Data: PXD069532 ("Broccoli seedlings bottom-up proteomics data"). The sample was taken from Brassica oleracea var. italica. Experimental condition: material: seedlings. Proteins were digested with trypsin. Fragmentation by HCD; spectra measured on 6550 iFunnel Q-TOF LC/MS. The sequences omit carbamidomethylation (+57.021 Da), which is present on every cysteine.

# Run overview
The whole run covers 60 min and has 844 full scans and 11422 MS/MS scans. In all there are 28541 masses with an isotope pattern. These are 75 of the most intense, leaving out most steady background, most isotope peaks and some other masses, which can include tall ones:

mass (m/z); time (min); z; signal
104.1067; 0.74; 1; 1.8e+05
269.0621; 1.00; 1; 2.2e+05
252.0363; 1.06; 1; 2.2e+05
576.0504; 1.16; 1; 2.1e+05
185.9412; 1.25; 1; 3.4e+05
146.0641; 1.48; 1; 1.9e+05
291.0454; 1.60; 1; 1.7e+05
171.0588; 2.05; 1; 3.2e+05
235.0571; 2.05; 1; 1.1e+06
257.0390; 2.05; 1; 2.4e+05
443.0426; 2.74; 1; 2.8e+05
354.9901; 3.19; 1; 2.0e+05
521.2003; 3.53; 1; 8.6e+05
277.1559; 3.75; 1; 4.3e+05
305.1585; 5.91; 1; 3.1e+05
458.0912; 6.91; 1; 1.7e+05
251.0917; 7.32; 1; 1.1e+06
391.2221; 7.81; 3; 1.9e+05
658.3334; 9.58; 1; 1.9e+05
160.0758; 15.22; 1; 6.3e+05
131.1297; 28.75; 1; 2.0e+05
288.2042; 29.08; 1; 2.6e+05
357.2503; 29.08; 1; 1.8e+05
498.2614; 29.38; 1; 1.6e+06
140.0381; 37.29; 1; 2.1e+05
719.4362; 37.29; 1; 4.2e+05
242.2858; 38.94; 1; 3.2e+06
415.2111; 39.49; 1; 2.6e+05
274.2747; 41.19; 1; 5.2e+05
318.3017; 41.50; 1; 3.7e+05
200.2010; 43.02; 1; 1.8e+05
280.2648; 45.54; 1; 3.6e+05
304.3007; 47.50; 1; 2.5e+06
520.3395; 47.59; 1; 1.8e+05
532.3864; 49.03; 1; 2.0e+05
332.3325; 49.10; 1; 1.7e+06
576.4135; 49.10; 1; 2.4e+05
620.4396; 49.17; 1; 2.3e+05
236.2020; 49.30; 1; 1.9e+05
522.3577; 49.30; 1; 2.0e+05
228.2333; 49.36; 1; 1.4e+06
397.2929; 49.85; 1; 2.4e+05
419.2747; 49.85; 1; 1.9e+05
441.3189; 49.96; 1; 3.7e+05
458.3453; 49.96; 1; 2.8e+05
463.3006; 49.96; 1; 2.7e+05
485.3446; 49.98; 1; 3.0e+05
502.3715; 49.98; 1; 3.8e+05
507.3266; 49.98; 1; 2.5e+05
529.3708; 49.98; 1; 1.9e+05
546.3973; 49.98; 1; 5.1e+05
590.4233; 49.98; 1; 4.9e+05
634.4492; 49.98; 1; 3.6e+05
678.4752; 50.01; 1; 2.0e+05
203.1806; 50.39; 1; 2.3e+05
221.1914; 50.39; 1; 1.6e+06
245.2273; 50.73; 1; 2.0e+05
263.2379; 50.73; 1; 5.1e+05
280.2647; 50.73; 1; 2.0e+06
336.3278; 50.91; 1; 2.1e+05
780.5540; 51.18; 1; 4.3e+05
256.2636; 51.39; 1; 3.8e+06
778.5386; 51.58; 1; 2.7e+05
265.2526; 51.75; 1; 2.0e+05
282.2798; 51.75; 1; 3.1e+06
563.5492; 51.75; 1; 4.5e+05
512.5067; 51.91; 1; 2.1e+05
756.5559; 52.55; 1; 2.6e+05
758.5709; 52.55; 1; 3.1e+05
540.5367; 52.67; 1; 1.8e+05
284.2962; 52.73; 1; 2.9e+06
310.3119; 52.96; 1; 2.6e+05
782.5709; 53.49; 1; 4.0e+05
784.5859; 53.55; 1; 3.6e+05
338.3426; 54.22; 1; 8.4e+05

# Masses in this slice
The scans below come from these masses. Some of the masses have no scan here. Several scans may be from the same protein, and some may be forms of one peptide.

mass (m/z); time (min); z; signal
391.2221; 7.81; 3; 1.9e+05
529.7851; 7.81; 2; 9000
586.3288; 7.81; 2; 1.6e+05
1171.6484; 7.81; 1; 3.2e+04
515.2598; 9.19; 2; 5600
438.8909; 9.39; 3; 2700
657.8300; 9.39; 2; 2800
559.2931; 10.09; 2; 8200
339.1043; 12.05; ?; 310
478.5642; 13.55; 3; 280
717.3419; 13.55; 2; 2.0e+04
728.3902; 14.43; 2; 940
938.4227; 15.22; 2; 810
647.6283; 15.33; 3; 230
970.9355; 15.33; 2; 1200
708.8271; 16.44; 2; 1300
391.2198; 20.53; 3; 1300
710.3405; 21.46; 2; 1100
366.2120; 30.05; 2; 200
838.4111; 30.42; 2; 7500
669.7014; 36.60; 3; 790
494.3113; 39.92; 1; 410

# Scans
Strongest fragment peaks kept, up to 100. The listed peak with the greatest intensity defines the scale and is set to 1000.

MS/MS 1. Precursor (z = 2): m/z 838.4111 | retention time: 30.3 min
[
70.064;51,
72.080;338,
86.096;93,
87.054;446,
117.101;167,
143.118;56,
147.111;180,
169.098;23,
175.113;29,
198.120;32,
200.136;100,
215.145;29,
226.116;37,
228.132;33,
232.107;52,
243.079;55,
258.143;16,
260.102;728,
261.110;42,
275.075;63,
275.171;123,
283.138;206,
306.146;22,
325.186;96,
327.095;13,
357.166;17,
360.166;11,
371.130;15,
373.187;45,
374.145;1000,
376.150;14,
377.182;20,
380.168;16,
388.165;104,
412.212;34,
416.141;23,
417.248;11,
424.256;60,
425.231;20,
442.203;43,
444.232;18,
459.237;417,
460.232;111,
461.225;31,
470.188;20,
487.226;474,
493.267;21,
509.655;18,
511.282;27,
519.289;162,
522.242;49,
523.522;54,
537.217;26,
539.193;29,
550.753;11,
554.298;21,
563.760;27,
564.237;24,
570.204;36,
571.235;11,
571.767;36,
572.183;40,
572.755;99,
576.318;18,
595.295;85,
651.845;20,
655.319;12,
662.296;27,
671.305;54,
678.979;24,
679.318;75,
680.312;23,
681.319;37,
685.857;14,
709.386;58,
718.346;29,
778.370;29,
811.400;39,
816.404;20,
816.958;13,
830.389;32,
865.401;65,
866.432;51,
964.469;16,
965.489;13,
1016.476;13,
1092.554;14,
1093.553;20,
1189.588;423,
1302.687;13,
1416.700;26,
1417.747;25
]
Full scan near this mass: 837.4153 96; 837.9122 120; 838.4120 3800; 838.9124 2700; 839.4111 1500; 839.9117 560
Peak annotations: y1 = 147.11 | y2 = 275.17 | y4 = 519.29 | y5 = 679.32 | y6 = 778.37 | y7 = 865.40 | y8 = 964.47 | y9 = 1092.55 | y10 = 1189.59 | y10++ = 595.30 | y11 = 1302.69 | y11++ = 651.85 | y12 = 1416.70 | b2 = 260.10 | b3 = 374.15 | b4 = 487.23 | b7 = 811.40 | y2-NH3 = 258.14 | y5-NH3 = 662.30 | a2 = 232.11 | PQ-CO internal = 198.12 | NI-CO internal = 200.14 | PQ internal = 226.12 | NI internal = 228.13 | CN internal = 275.08 | NIP internal = 325.19 | PQVS internal = 412.21 | PQVSV internal = 511.28 | imm P = 70.06 | imm V = 72.08 | imm L/I = 86.10 | imm N = 87.05
Top candidate: VCNIPQVSVCPFQK [0.99]
From: Bifunctional inhibitor/plant lipid transfer protein/seed storage helical domain-containing protein (BOLC1T03708H, A0A3P6GAV5)

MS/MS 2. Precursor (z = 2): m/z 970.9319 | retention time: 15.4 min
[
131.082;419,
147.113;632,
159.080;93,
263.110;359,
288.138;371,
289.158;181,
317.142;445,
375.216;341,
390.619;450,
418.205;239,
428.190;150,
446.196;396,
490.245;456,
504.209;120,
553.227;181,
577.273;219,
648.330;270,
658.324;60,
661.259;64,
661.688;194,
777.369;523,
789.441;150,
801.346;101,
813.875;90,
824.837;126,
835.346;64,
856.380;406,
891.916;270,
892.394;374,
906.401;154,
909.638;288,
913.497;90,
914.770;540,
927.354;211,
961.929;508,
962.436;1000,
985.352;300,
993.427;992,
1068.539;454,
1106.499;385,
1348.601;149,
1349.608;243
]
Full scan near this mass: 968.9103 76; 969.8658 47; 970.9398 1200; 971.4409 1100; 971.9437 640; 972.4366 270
Peak annotations: y1 = 147.11 | y3 = 375.22 | y4 = 490.25 | y5 = 577.27 | y6 = 648.33 | y7 = 777.37 | y8 = 906.40 | y9 = 993.43 | y10 = 1106.50 | y12 = 1348.60 | y15++ = 856.38 | y16++ = 891.92 | b4 = 317.14 | b8 = 835.35 | b5-H2O = 446.20 | a2 = 131.08 | prec-H2O++ = 961.93 | prec-NH3++ = 962.44 | y12 M+1 = 1349.61
Top candidate: ASASFENQLSEEASDVEK [0.99]
From: NADPH-protochlorophyllide oxidoreductase (BOLC1T02306H, A0A3P6EXS9)

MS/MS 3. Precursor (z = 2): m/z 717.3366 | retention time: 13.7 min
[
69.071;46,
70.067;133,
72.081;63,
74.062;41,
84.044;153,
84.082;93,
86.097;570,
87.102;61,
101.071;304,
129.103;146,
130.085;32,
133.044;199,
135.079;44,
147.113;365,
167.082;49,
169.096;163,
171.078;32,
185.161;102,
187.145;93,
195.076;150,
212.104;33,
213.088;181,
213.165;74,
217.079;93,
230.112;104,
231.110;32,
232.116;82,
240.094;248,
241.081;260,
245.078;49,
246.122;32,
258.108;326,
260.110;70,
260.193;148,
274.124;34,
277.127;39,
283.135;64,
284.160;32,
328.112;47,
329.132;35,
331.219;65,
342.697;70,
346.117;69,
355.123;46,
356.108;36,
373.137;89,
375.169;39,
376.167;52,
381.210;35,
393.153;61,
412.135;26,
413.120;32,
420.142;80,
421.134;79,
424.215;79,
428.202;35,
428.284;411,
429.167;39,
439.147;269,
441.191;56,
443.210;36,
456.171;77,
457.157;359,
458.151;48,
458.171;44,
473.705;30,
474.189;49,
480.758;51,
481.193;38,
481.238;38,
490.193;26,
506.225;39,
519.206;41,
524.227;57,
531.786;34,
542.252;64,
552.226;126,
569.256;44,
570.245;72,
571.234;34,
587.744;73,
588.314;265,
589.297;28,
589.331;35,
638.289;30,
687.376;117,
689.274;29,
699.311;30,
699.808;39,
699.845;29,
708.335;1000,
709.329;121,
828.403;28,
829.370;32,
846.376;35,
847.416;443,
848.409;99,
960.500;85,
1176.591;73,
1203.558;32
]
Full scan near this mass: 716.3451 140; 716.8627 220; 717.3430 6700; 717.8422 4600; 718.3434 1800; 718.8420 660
Peak annotations: y1 = 147.11 | y2 = 260.19 | y4 = 428.28 | y5 = 588.31 | y6 = 687.38 | y7 = 847.42 | y7++ = 424.22 | y8 = 960.50 | y8++ = 480.76 | y10 = 1176.59 | b2 = 258.11 | b3 = 373.14 | b4 = 474.19 | b7 = 846.38 | y1-H2O = 129.10 | y1-NH3 = 130.09 | b2-H2O = 240.09 | b2-NH3 = 241.08 | b3-H2O = 355.12 | b3-NH3 = 356.11 | b4-H2O = 456.17 | b4-NH3 = 457.16 | b5-H2O = 569.26 | b5-NH3 = 570.25 | a1 = 101.07 | a2 = 230.11 | prec-H2O++ = 708.34 | PA internal = 169.10 | ED internal = 245.08 | IC internal = 274.12 | TIC internal = 375.17 | DTIC internal = 490.19 | imm P = 70.07 | imm V = 72.08 | imm E-H2O = 84.04 | imm K-NH3 = 84.08 | imm L/I = 86.10 | imm C(cam) = 133.04
Top candidate: QEDTICVCPALK [0.99]
From: Bifunctional inhibitor/plant lipid transfer protein/seed storage helical domain-containing protein (BOLC8T48701H, A0A3P6GH33)

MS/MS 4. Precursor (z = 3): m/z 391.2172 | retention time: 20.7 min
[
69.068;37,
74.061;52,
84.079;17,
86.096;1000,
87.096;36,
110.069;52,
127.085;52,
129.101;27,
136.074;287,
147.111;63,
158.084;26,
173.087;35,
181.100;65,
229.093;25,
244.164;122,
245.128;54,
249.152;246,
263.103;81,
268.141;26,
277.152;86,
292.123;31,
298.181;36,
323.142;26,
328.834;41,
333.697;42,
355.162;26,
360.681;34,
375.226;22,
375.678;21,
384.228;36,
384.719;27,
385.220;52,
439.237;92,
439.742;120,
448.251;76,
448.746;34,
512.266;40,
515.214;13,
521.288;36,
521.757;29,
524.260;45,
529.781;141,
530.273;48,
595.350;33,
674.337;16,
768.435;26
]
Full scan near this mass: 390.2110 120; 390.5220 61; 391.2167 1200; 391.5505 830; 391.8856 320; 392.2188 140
Peak annotations: y1 = 147.11 | y1++ = 74.06 | y2 = 244.16 | y5 = 595.35 | y5++ = 298.18 | y6++ = 333.70 | y7++ = 384.23 | y8++ = 448.25 | y9++ = 529.78 | b2 = 277.15 | y1-H2O = 129.10 | y8-H2O++ = 439.24 | y8-NH3++ = 439.74 | prec-H2O+++ = 385.22 | imm K-NH3 = 84.08 | imm L/I = 86.10 | imm H = 110.07 | imm Y = 136.07
Top candidate: IYQTATHLPK [0.99]
From: Bifunctional inhibitor/plant lipid transfer protein/seed storage helical domain-containing protein (BOLC1T03708H, A0A3P6GAV5)

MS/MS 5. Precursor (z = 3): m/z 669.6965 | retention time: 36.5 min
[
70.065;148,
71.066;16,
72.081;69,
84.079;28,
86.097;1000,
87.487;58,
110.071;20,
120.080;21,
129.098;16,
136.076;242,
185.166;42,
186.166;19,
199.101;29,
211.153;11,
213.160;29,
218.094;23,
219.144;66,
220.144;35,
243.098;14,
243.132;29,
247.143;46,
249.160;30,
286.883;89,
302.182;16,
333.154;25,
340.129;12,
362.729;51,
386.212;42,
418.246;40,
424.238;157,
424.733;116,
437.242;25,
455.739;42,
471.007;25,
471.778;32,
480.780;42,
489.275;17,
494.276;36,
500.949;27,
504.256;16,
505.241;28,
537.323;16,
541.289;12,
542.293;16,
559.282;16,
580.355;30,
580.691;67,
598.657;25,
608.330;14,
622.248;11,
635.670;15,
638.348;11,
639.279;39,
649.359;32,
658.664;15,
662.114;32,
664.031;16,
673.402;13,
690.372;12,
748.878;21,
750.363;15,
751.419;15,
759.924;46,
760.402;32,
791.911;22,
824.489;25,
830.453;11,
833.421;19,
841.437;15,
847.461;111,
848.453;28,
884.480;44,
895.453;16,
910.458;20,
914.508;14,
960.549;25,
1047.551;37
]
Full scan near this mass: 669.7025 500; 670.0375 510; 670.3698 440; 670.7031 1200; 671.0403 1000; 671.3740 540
Peak annotations: y6 = 649.36 | y8 = 847.46 | y8++ = 424.24 | y9 = 960.55 | y9++ = 480.78 | y14++ = 759.92 | b2 = 247.14 | b4 = 489.28 | b8 = 884.48 | b9 = 1047.55 | y8-NH3 = 830.45 | y9-H2O++ = 471.78 | y12-H2O++ = 638.35 | y14-NH3++ = 751.42 | prec-NH3+++ = 664.03 | VI-CO internal = 185.17 | VI internal = 213.16 | IE internal = 243.13 | imm P = 70.07 | imm V = 72.08 | imm L/I = 86.10 | imm F = 120.08 | imm Y = 136.08
Top candidate: FVIEPQGLYLPTFLNAGK [0.90]
From: 11S globulin (BOLC5T29001H, A0A3P6F2H2)

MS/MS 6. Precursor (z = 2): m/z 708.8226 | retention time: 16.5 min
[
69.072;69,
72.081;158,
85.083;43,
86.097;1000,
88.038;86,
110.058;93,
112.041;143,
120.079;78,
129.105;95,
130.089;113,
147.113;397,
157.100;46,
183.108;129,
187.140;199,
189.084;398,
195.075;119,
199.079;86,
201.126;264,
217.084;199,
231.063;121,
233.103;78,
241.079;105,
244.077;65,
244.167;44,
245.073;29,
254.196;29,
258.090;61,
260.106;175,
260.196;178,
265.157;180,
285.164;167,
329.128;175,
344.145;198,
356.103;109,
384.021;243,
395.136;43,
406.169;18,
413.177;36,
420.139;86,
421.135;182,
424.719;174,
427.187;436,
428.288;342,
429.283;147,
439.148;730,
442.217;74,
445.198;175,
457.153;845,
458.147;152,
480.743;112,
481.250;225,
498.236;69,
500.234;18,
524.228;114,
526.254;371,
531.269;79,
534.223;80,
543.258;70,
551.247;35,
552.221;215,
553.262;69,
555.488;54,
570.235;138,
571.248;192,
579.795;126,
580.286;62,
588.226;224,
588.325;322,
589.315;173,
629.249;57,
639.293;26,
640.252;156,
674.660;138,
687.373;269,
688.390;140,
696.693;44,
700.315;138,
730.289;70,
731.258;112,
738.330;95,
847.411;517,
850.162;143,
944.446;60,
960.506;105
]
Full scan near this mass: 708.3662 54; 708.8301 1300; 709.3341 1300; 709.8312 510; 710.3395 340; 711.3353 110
Relative to scan 3, the neutral mass is about 17.03 Da lighter. Shared peaks include scan 3's y1, y2, y4, y5, y6, y7 and y8. Shifted by that mass: that scan's b2 to 241.08, b3 to 356.10, b4 to 457.15.
Peak annotations: y1 = 147.11 | y2 = 260.20 | y4 = 428.29 | y5 = 588.33 | y6 = 687.37 | y7 = 847.41 | y8 = 960.51 | y8++ = 480.74 | y9++ = 531.27 | b1 = 112.04 | b2 = 241.08 | b3 = 356.10 | b4 = 457.15 | b5 = 570.24 | y1-NH3 = 130.09 | y10-H2O++ = 579.80 | y10-NH3++ = 580.29 | b4-H2O = 439.15 | b5-H2O = 552.22 | prec-NH3++ = 700.32 | CP internal = 258.09 | CV internal = 260.11 | CPA internal = 329.13 | imm V = 72.08 | imm L/I = 86.10 | imm D = 88.04
Top candidate: [Gln->pyro-Glu]-QEDTICVCPALK [0.99]
From: Bifunctional inhibitor/plant lipid transfer protein/seed storage helical domain-containing protein (BOLC8T48701H, A0A3P6GH33)

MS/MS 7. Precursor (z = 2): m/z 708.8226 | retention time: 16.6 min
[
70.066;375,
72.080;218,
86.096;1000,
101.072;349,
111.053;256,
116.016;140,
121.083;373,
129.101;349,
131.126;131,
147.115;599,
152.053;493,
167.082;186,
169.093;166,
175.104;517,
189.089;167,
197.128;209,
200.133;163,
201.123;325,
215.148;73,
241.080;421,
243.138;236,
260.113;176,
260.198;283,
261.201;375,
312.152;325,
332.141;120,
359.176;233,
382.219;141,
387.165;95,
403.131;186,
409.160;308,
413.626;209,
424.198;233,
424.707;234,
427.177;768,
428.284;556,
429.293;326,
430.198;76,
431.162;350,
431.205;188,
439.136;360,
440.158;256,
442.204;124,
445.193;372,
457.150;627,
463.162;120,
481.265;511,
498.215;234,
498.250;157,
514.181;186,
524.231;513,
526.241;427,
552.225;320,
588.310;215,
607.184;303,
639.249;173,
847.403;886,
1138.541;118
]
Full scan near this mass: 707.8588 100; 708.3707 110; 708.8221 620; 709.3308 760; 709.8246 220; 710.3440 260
Same precursor as scan 6 and at about the same time. The peaks in common include scan 6's b2, b4, y1, y2, y4 and y7.
Peak annotations: y1 = 147.12 | y2 = 260.20 | y4 = 428.28 | y5 = 588.31 | y7 = 847.40 | b2 = 241.08 | b4 = 457.15 | y1-H2O = 129.10 | b4-H2O = 439.14 | b5-H2O = 552.23 | CPAL internal = 442.20 | imm P = 70.07 | imm V = 72.08 | imm L/I = 86.10
Top candidate: [Gln->pyro-Glu]-QEDTICVCPALK [0.99]
From: Bifunctional inhibitor/plant lipid transfer protein/seed storage helical domain-containing protein (BOLC8T48701H, A0A3P6GH33)

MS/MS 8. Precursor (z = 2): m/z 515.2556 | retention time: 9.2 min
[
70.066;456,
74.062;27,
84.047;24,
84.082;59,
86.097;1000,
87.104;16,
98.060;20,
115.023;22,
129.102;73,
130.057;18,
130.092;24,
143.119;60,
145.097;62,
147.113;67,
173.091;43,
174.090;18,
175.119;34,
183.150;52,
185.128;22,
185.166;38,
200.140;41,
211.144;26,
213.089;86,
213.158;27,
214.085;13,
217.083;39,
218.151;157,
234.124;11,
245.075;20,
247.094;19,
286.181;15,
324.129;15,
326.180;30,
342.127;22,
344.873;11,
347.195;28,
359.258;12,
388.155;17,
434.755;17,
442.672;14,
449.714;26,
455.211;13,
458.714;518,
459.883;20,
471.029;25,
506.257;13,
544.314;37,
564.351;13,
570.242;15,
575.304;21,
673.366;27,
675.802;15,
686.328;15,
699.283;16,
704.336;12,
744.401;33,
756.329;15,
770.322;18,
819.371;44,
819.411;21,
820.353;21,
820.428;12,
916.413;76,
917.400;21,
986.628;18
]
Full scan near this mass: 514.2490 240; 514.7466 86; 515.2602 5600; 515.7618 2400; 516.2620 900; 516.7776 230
Peak annotations: y1 = 147.11 | y2 = 218.15 | y3 = 347.20 | y5 = 575.30 | y6 = 704.34 | y7 = 819.37 | y8 = 916.41 | y8++ = 458.71 | b2 = 211.14 | b4 = 455.21 | y1-H2O = 129.10 | y2-H2O = 200.14 | y6-H2O = 686.33 | y8-H2O++ = 449.71 | a2 = 183.15 | prec-H2O++ = 506.26 | PD internal = 213.09 | DE-CO internal = 217.08 | DE internal = 245.08 | PDE internal = 342.13 | PDELD internal = 570.24 | PDELDE internal = 699.28 | imm P = 70.07 | imm K-NH3 = 84.08 | imm L/I = 86.10
Top candidate: IPDELDEAK [0.99]
From: Oleosin (BOLC3T16223H, A0A3P6B831)

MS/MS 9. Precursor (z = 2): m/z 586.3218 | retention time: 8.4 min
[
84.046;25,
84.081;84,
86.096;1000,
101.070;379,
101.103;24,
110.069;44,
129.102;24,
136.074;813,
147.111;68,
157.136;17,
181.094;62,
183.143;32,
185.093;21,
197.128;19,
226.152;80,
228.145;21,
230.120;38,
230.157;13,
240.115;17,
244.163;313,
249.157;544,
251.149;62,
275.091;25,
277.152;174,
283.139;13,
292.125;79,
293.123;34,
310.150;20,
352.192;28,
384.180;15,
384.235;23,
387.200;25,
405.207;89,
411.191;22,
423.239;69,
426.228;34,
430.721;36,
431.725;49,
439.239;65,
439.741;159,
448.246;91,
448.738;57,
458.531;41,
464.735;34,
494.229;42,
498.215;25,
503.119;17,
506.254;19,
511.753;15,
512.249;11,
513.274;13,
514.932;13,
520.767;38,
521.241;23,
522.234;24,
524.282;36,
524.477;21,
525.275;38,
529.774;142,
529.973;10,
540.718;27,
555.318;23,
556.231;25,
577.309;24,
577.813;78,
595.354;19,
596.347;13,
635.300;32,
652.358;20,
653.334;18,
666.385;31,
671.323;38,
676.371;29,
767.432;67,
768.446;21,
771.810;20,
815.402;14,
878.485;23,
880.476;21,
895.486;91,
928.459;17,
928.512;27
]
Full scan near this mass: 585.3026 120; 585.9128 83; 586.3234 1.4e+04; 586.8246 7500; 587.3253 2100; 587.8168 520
Same neutral mass as scan 4, in a different charge state, but 12 min earlier. Shared peaks include scan 4's b2, y1, y2, y5, y8++ and y9++.
Peak annotations: y1 = 147.11 | y2 = 244.16 | y5 = 595.35 | y6 = 666.39 | y7 = 767.43 | y8 = 895.49 | y8++ = 448.25 | y9++ = 529.77 | b2 = 277.15 | b3 = 405.21 | b4 = 506.25 | b7 = 815.40 | b8 = 928.46 | b8++ = 464.74 | b9++ = 513.27 | y1-H2O = 129.10 | y2-H2O = 226.15 | y8-H2O++ = 439.24 | y8-NH3++ = 439.74 | y9-H2O++ = 520.77 | b3-H2O = 387.20 | a2 = 249.16 | prec-H2O++ = 577.31 | prec-NH3++ = 577.81 | HL internal = 251.15 | YQ internal = 292.13 | ATH internal = 310.15 | THL internal = 352.19 | TATH internal = 411.19 | imm K-NH3 = 84.08 | imm L/I = 86.10 | imm Q = 101.07 | imm H = 110.07 | imm Y = 136.07
Top candidate: IYQTATHLPK [0.99]
From: Bifunctional inhibitor/plant lipid transfer protein/seed storage helical domain-containing protein (BOLC1T03708H, A0A3P6GAV5)

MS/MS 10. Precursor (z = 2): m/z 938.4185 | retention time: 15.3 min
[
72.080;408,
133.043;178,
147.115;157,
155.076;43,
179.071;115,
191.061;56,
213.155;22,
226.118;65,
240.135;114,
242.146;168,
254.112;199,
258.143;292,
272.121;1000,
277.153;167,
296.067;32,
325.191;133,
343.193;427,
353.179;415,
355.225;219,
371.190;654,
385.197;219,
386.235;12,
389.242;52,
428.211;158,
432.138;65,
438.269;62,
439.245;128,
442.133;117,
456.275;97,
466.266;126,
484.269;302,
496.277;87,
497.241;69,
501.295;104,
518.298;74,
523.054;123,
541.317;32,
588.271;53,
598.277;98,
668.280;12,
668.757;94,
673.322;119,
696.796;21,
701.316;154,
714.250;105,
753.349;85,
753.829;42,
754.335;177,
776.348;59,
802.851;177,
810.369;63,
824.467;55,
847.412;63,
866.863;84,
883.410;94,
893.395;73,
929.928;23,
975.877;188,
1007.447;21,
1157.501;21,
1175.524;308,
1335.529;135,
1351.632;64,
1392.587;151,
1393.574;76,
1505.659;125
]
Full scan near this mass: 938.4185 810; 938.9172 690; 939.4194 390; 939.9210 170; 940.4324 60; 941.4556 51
Peak annotations: y1 = 147.12 | y3 = 389.24 | y7 = 847.41 | y8 = 1007.45 | y10 = 1175.52 | y10++ = 588.27 | y11++ = 668.28 | y12 = 1392.59 | y12++ = 696.80 | y13 = 1505.66 | y13++ = 753.35 | b3 = 272.12 | b4 = 371.19 | b5 = 484.27 | b7 = 701.32 | y2-H2O = 258.14 | y10-H2O = 1157.50 | b3-H2O = 254.11 | b4-H2O = 353.18 | b5-H2O = 466.27 | prec-NH3++ = 929.93 | imm V = 72.08 | imm C(cam) = 133.04
Top candidate: EAAVLGCPACAEEELEK [0.99]
From: Cupin type-1 domain-containing protein (BOLC3T20247H, A0A3P6AXD2)

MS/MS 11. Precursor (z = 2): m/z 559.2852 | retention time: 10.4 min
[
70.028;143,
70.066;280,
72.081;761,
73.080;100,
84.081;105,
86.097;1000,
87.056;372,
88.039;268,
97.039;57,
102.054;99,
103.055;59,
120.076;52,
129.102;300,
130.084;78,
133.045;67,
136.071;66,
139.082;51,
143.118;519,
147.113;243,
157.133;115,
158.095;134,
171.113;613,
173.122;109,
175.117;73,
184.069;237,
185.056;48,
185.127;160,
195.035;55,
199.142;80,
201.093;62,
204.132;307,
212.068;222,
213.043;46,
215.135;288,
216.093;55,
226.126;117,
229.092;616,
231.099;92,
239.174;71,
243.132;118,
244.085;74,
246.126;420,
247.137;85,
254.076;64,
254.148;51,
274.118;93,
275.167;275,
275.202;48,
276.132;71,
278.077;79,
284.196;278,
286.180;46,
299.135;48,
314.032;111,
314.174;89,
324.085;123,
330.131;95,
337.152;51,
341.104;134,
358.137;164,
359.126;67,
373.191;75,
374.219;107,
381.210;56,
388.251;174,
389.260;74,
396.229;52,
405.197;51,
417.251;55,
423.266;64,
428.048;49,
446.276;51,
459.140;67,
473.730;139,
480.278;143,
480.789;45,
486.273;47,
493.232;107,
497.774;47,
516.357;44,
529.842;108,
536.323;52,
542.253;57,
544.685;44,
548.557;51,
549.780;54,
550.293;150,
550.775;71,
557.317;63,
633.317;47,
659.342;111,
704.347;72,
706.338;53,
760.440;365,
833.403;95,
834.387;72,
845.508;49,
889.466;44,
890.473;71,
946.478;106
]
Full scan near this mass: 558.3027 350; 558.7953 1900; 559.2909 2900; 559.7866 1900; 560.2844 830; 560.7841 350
Peak annotations: y1 = 147.11 | y2 = 204.13 | y3 = 275.17 | y4 = 388.25 | y7 = 760.44 | y8 = 889.47 | b2 = 229.09 | b3 = 358.14 | y1-H2O = 129.10 | y1-NH3 = 130.08 | b2-NH3 = 212.07 | b3-NH3 = 341.10 | a1 = 87.06 | prec-NH3++ = 550.78 | imm P = 70.07 | imm K-NH3 = 84.08 | imm L/I = 86.10 | imm E = 102.05
Top candidate: NNEPQFLAGK [0.90]
From: Cupin type-1 domain-containing protein (BOLC3T20247H, A0A3P6AXD2)

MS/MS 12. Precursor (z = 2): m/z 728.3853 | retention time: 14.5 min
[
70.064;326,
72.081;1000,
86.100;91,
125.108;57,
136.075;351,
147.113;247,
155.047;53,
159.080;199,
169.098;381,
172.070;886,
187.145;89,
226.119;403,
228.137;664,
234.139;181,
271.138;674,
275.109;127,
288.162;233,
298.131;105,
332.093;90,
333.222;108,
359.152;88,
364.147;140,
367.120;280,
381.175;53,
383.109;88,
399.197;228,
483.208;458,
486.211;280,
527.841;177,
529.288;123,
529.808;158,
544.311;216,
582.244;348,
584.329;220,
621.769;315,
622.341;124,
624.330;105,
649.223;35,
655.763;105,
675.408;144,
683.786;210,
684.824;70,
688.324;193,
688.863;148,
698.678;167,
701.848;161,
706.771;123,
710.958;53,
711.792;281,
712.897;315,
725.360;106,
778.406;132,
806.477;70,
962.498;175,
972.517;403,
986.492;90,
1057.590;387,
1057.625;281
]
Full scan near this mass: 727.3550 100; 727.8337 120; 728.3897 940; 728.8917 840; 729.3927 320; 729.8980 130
Peak annotations: y1 = 147.11 | y6 = 675.41 | y10 = 1057.59 | y10++ = 529.29 | b2 = 172.07 | b3 = 271.14 | b4 = 399.20 | y5-H2O = 544.31 | y11-H2O++ = 584.33 | b2-NH3 = 155.05 | PDAVLQ internal = 624.33 | imm P = 70.06 | imm V = 72.08
Top candidate: GNVQPDAVLQTVSK [0.40]
From: HMA domain-containing protein (BOLC5T34403H, A0A3P6FBN5), if the peptide is right

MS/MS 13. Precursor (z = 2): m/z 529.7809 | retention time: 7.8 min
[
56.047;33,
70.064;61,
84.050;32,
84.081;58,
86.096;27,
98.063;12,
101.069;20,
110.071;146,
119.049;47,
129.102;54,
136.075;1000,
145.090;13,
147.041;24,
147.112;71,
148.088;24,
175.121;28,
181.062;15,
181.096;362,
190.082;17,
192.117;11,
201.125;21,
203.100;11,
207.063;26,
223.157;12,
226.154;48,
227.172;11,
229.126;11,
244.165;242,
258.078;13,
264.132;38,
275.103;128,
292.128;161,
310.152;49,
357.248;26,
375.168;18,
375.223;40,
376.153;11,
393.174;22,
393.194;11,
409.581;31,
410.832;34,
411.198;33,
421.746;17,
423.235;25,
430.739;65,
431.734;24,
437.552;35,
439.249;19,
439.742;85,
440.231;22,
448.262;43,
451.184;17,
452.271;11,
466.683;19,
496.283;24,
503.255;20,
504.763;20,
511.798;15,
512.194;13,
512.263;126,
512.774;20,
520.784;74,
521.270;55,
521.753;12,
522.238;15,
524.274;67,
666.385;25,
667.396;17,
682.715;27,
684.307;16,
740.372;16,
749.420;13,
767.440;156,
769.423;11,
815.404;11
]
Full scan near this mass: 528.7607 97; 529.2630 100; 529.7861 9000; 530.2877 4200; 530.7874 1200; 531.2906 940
Against scan 9, this peptide measures about 113.08 Da lighter. The two peak together, so the shorter may have broken off the longer in the ion source. The peaks in common include that scan's y1, y2, y6 and y7. Shifted by that mass: that scan's b3 to 292.13 (b2 here), b4 to 393.17 (b3 here).
Peak annotations: y1 = 147.11 | y2 = 244.17 | y3 = 357.25 | y6 = 666.39 | y7 = 767.44 | b2 = 292.13 | b3 = 393.17 | b7 = 815.40 | y1-H2O = 129.10 | y2-H2O = 226.15 | y7-H2O = 749.42 | y7-H2O++ = 375.22 | y8-H2O++ = 439.25 | y8-NH3++ = 439.74 | b2-NH3 = 275.10 | b3-H2O = 375.17 | b3-NH3 = 376.15 | b6-H2O = 684.31 | a2 = 264.13 | prec-H2O++ = 520.78 | prec-NH3++ = 521.27 | TATH internal = 411.20 | ATHL internal = 423.24 | imm P = 70.06 | imm K-NH3 = 84.08 | imm L/I = 86.10 | imm Q = 101.07 | imm H = 110.07 | imm Y = 136.08
Top candidate: YQTATHLPK [0.99]
From: Bifunctional inhibitor/plant lipid transfer protein/seed storage helical domain-containing protein (BOLC1T03708H, A0A3P6GAV5)

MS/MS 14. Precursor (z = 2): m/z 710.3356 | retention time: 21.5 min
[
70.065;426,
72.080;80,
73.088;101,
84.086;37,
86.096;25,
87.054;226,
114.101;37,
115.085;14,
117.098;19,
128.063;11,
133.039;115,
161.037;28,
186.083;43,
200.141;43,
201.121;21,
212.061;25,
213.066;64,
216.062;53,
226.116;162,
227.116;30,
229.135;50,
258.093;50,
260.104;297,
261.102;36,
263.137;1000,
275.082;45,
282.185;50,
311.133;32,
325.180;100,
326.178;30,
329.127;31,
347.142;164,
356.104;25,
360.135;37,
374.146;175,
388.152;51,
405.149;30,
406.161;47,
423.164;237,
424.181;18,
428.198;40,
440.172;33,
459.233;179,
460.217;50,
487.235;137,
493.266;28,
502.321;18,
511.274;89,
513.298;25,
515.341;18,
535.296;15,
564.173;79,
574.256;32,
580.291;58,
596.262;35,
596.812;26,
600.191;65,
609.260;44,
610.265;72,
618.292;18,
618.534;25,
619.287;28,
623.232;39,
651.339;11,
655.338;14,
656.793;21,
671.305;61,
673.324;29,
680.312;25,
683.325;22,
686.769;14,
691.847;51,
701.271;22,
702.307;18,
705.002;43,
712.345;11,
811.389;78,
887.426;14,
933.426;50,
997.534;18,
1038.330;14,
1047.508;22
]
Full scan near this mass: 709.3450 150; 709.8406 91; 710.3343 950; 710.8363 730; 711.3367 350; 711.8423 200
Compared with scan 1, this peptide measures about 256.15 Da lighter. Shared peaks include scan 1's b2, b3 and b4. Shifted by that mass: scan 1's y4 to 263.14 (y2 here), y5 to 423.16 (y3 here), y7 to 609.26 (y5 here), y10 to 933.43 (y8 here).
Peak annotations: y2 = 263.14 | y3 = 423.16 | y5 = 609.26 | y8 = 933.43 | b2 = 260.10 | b3 = 374.15 | b4 = 487.24 | b6 = 712.35 | a4 = 459.23 | PQ internal = 226.12 | imm P = 70.07 | imm V = 72.08 | imm L/I = 86.10 | imm N = 87.05
Top candidate: VCNIPQVSVCPF [0.99]
From: Bifunctional inhibitor/plant lipid transfer protein/seed storage helical domain-containing protein (BOLC1T03708H, A0A3P6GAV5)

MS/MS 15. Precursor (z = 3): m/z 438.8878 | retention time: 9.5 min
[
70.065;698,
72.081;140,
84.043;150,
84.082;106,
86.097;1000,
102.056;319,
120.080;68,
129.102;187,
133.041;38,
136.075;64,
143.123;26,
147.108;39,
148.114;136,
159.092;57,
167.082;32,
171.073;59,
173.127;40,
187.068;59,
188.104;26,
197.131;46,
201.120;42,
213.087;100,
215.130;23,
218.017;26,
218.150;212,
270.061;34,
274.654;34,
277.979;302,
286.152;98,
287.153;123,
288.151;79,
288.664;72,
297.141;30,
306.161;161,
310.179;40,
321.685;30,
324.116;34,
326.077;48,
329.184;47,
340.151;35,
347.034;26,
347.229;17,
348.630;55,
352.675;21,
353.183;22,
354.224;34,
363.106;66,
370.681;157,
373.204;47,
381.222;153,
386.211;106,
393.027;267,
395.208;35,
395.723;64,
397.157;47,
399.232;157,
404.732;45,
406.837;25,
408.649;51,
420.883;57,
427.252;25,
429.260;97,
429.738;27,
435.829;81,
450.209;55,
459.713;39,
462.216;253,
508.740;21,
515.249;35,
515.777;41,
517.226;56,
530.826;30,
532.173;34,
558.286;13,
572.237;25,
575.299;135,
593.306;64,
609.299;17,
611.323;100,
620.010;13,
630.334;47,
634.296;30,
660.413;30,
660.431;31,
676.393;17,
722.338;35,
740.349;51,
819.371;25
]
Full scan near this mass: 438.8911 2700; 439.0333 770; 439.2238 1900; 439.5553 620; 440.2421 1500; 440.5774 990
Relative to scan 8, this peptide measures about 285.14 Da heavier. The peaks in common include that scan's y2, y5 and y7. Shifted by that mass: scan 8's b4 to 740.35 (b6 here).
Peak annotations: y2 = 218.15 | y4 = 462.22 | y5 = 575.30 | y5++ = 288.15 | y6++ = 352.68 | y7 = 819.37 | y9++ = 515.25 | y10++ = 593.31 | b2 = 286.15 | b3 = 399.23 | b5 = 611.32 | b5++ = 306.16 | b6 = 740.35 | b6++ = 370.68 | y1-H2O = 129.10 | y2-NH3 = 201.12 | y3-H2O = 329.18 | y5-NH3 = 558.29 | y8-NH3++ = 450.21 | b3-H2O = 381.22 | b6-H2O = 722.34 | a1 = 102.06 | PD internal = 213.09 | imm P = 70.07 | imm E-H2O = 84.04 | imm K-NH3 = 84.08 | imm L/I = 86.10
Top candidate: ERIPDELDEAK [0.98]
From: Oleosin (BOLC3T16223H, A0A3P6B831)

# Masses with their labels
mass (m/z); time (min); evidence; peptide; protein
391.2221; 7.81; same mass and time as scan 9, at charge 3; IYQTATHLPK; Bifunctional inhibitor/plant lipid transfer protein/seed storage helical domain-containing protein (A0A3P6GAV5)
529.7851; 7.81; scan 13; YQTATHLPK; Bifunctional inhibitor/plant lipid transfer protein/seed storage helical domain-containing protein (A0A3P6GAV5)
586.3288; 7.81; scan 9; IYQTATHLPK; Bifunctional inhibitor/plant lipid transfer protein/seed storage helical domain-containing protein (A0A3P6GAV5)
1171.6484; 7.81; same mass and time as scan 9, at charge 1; IYQTATHLPK; Bifunctional inhibitor/plant lipid transfer protein/seed storage helical domain-containing protein (A0A3P6GAV5)
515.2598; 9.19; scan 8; IPDELDEAK; Oleosin (A0A3P6B831)
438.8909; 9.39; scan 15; ERIPDELDEAK; Oleosin (A0A3P6B831)
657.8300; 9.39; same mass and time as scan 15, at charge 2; ERIPDELDEAK; Oleosin (A0A3P6B831)
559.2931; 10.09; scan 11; NNEPQFLAGK; Cupin type-1 domain-containing protein (A0A3P6AXD2)
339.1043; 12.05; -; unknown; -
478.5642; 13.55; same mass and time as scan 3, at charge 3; QEDTICVCPALK; Bifunctional inhibitor/plant lipid transfer protein/seed storage helical domain-containing protein (A0A3P6GH33)
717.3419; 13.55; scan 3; QEDTICVCPALK; Bifunctional inhibitor/plant lipid transfer protein/seed storage helical domain-containing protein (A0A3P6GH33)
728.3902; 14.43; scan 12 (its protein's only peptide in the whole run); GNVQPDAVLQTVSK (only a guess); HMA domain-containing protein (A0A3P6FBN5), if the peptide is right (rests on one peptide)
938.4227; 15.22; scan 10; EAAVLGCPACAEEELEK; Cupin type-1 domain-containing protein (A0A3P6AXD2)
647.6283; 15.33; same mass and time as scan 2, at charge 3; ASASFENQLSEEASDVEK; NADPH-protochlorophyllide oxidoreductase (A0A3P6EXS9)
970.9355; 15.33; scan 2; ASASFENQLSEEASDVEK; NADPH-protochlorophyllide oxidoreductase (A0A3P6EXS9)
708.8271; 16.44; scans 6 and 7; [Gln->pyro-Glu]-QEDTICVCPALK; Bifunctional inhibitor/plant lipid transfer protein/seed storage helical domain-containing protein (A0A3P6GH33)
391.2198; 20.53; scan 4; IYQTATHLPK; Bifunctional inhibitor/plant lipid transfer protein/seed storage helical domain-containing protein (A0A3P6GAV5)
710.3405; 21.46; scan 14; VCNIPQVSVCPF; Bifunctional inhibitor/plant lipid transfer protein/seed storage helical domain-containing protein (A0A3P6GAV5)
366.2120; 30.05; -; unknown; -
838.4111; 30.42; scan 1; VCNIPQVSVCPFQK; Bifunctional inhibitor/plant lipid transfer protein/seed storage helical domain-containing protein (A0A3P6GAV5)
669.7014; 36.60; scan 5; FVIEPQGLYLPTFLNAGK; 11S globulin (A0A3P6F2H2)
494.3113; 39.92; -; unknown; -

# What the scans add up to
- Scans 1, 4, 9, 13 and 14: 4 peptides of Bifunctional inhibitor/plant lipid transfer protein/seed storage helical domain-containing protein (BOLC1T03708H, A0A3P6GAV5). These scans cover residues 150-173 of its 180 residues.
- Scans 8 and 15: 2 peptides of Oleosin (BOLC3T16223H, A0A3P6B831). These scans cover residues 786-796 of its 860 residues.
- Scans 10 and 11: 2 peptides of Cupin type-1 domain-containing protein (BOLC3T20247H, A0A3P6AXD2). These scans cover residues 406-415 and 447-463 of its 577 residues.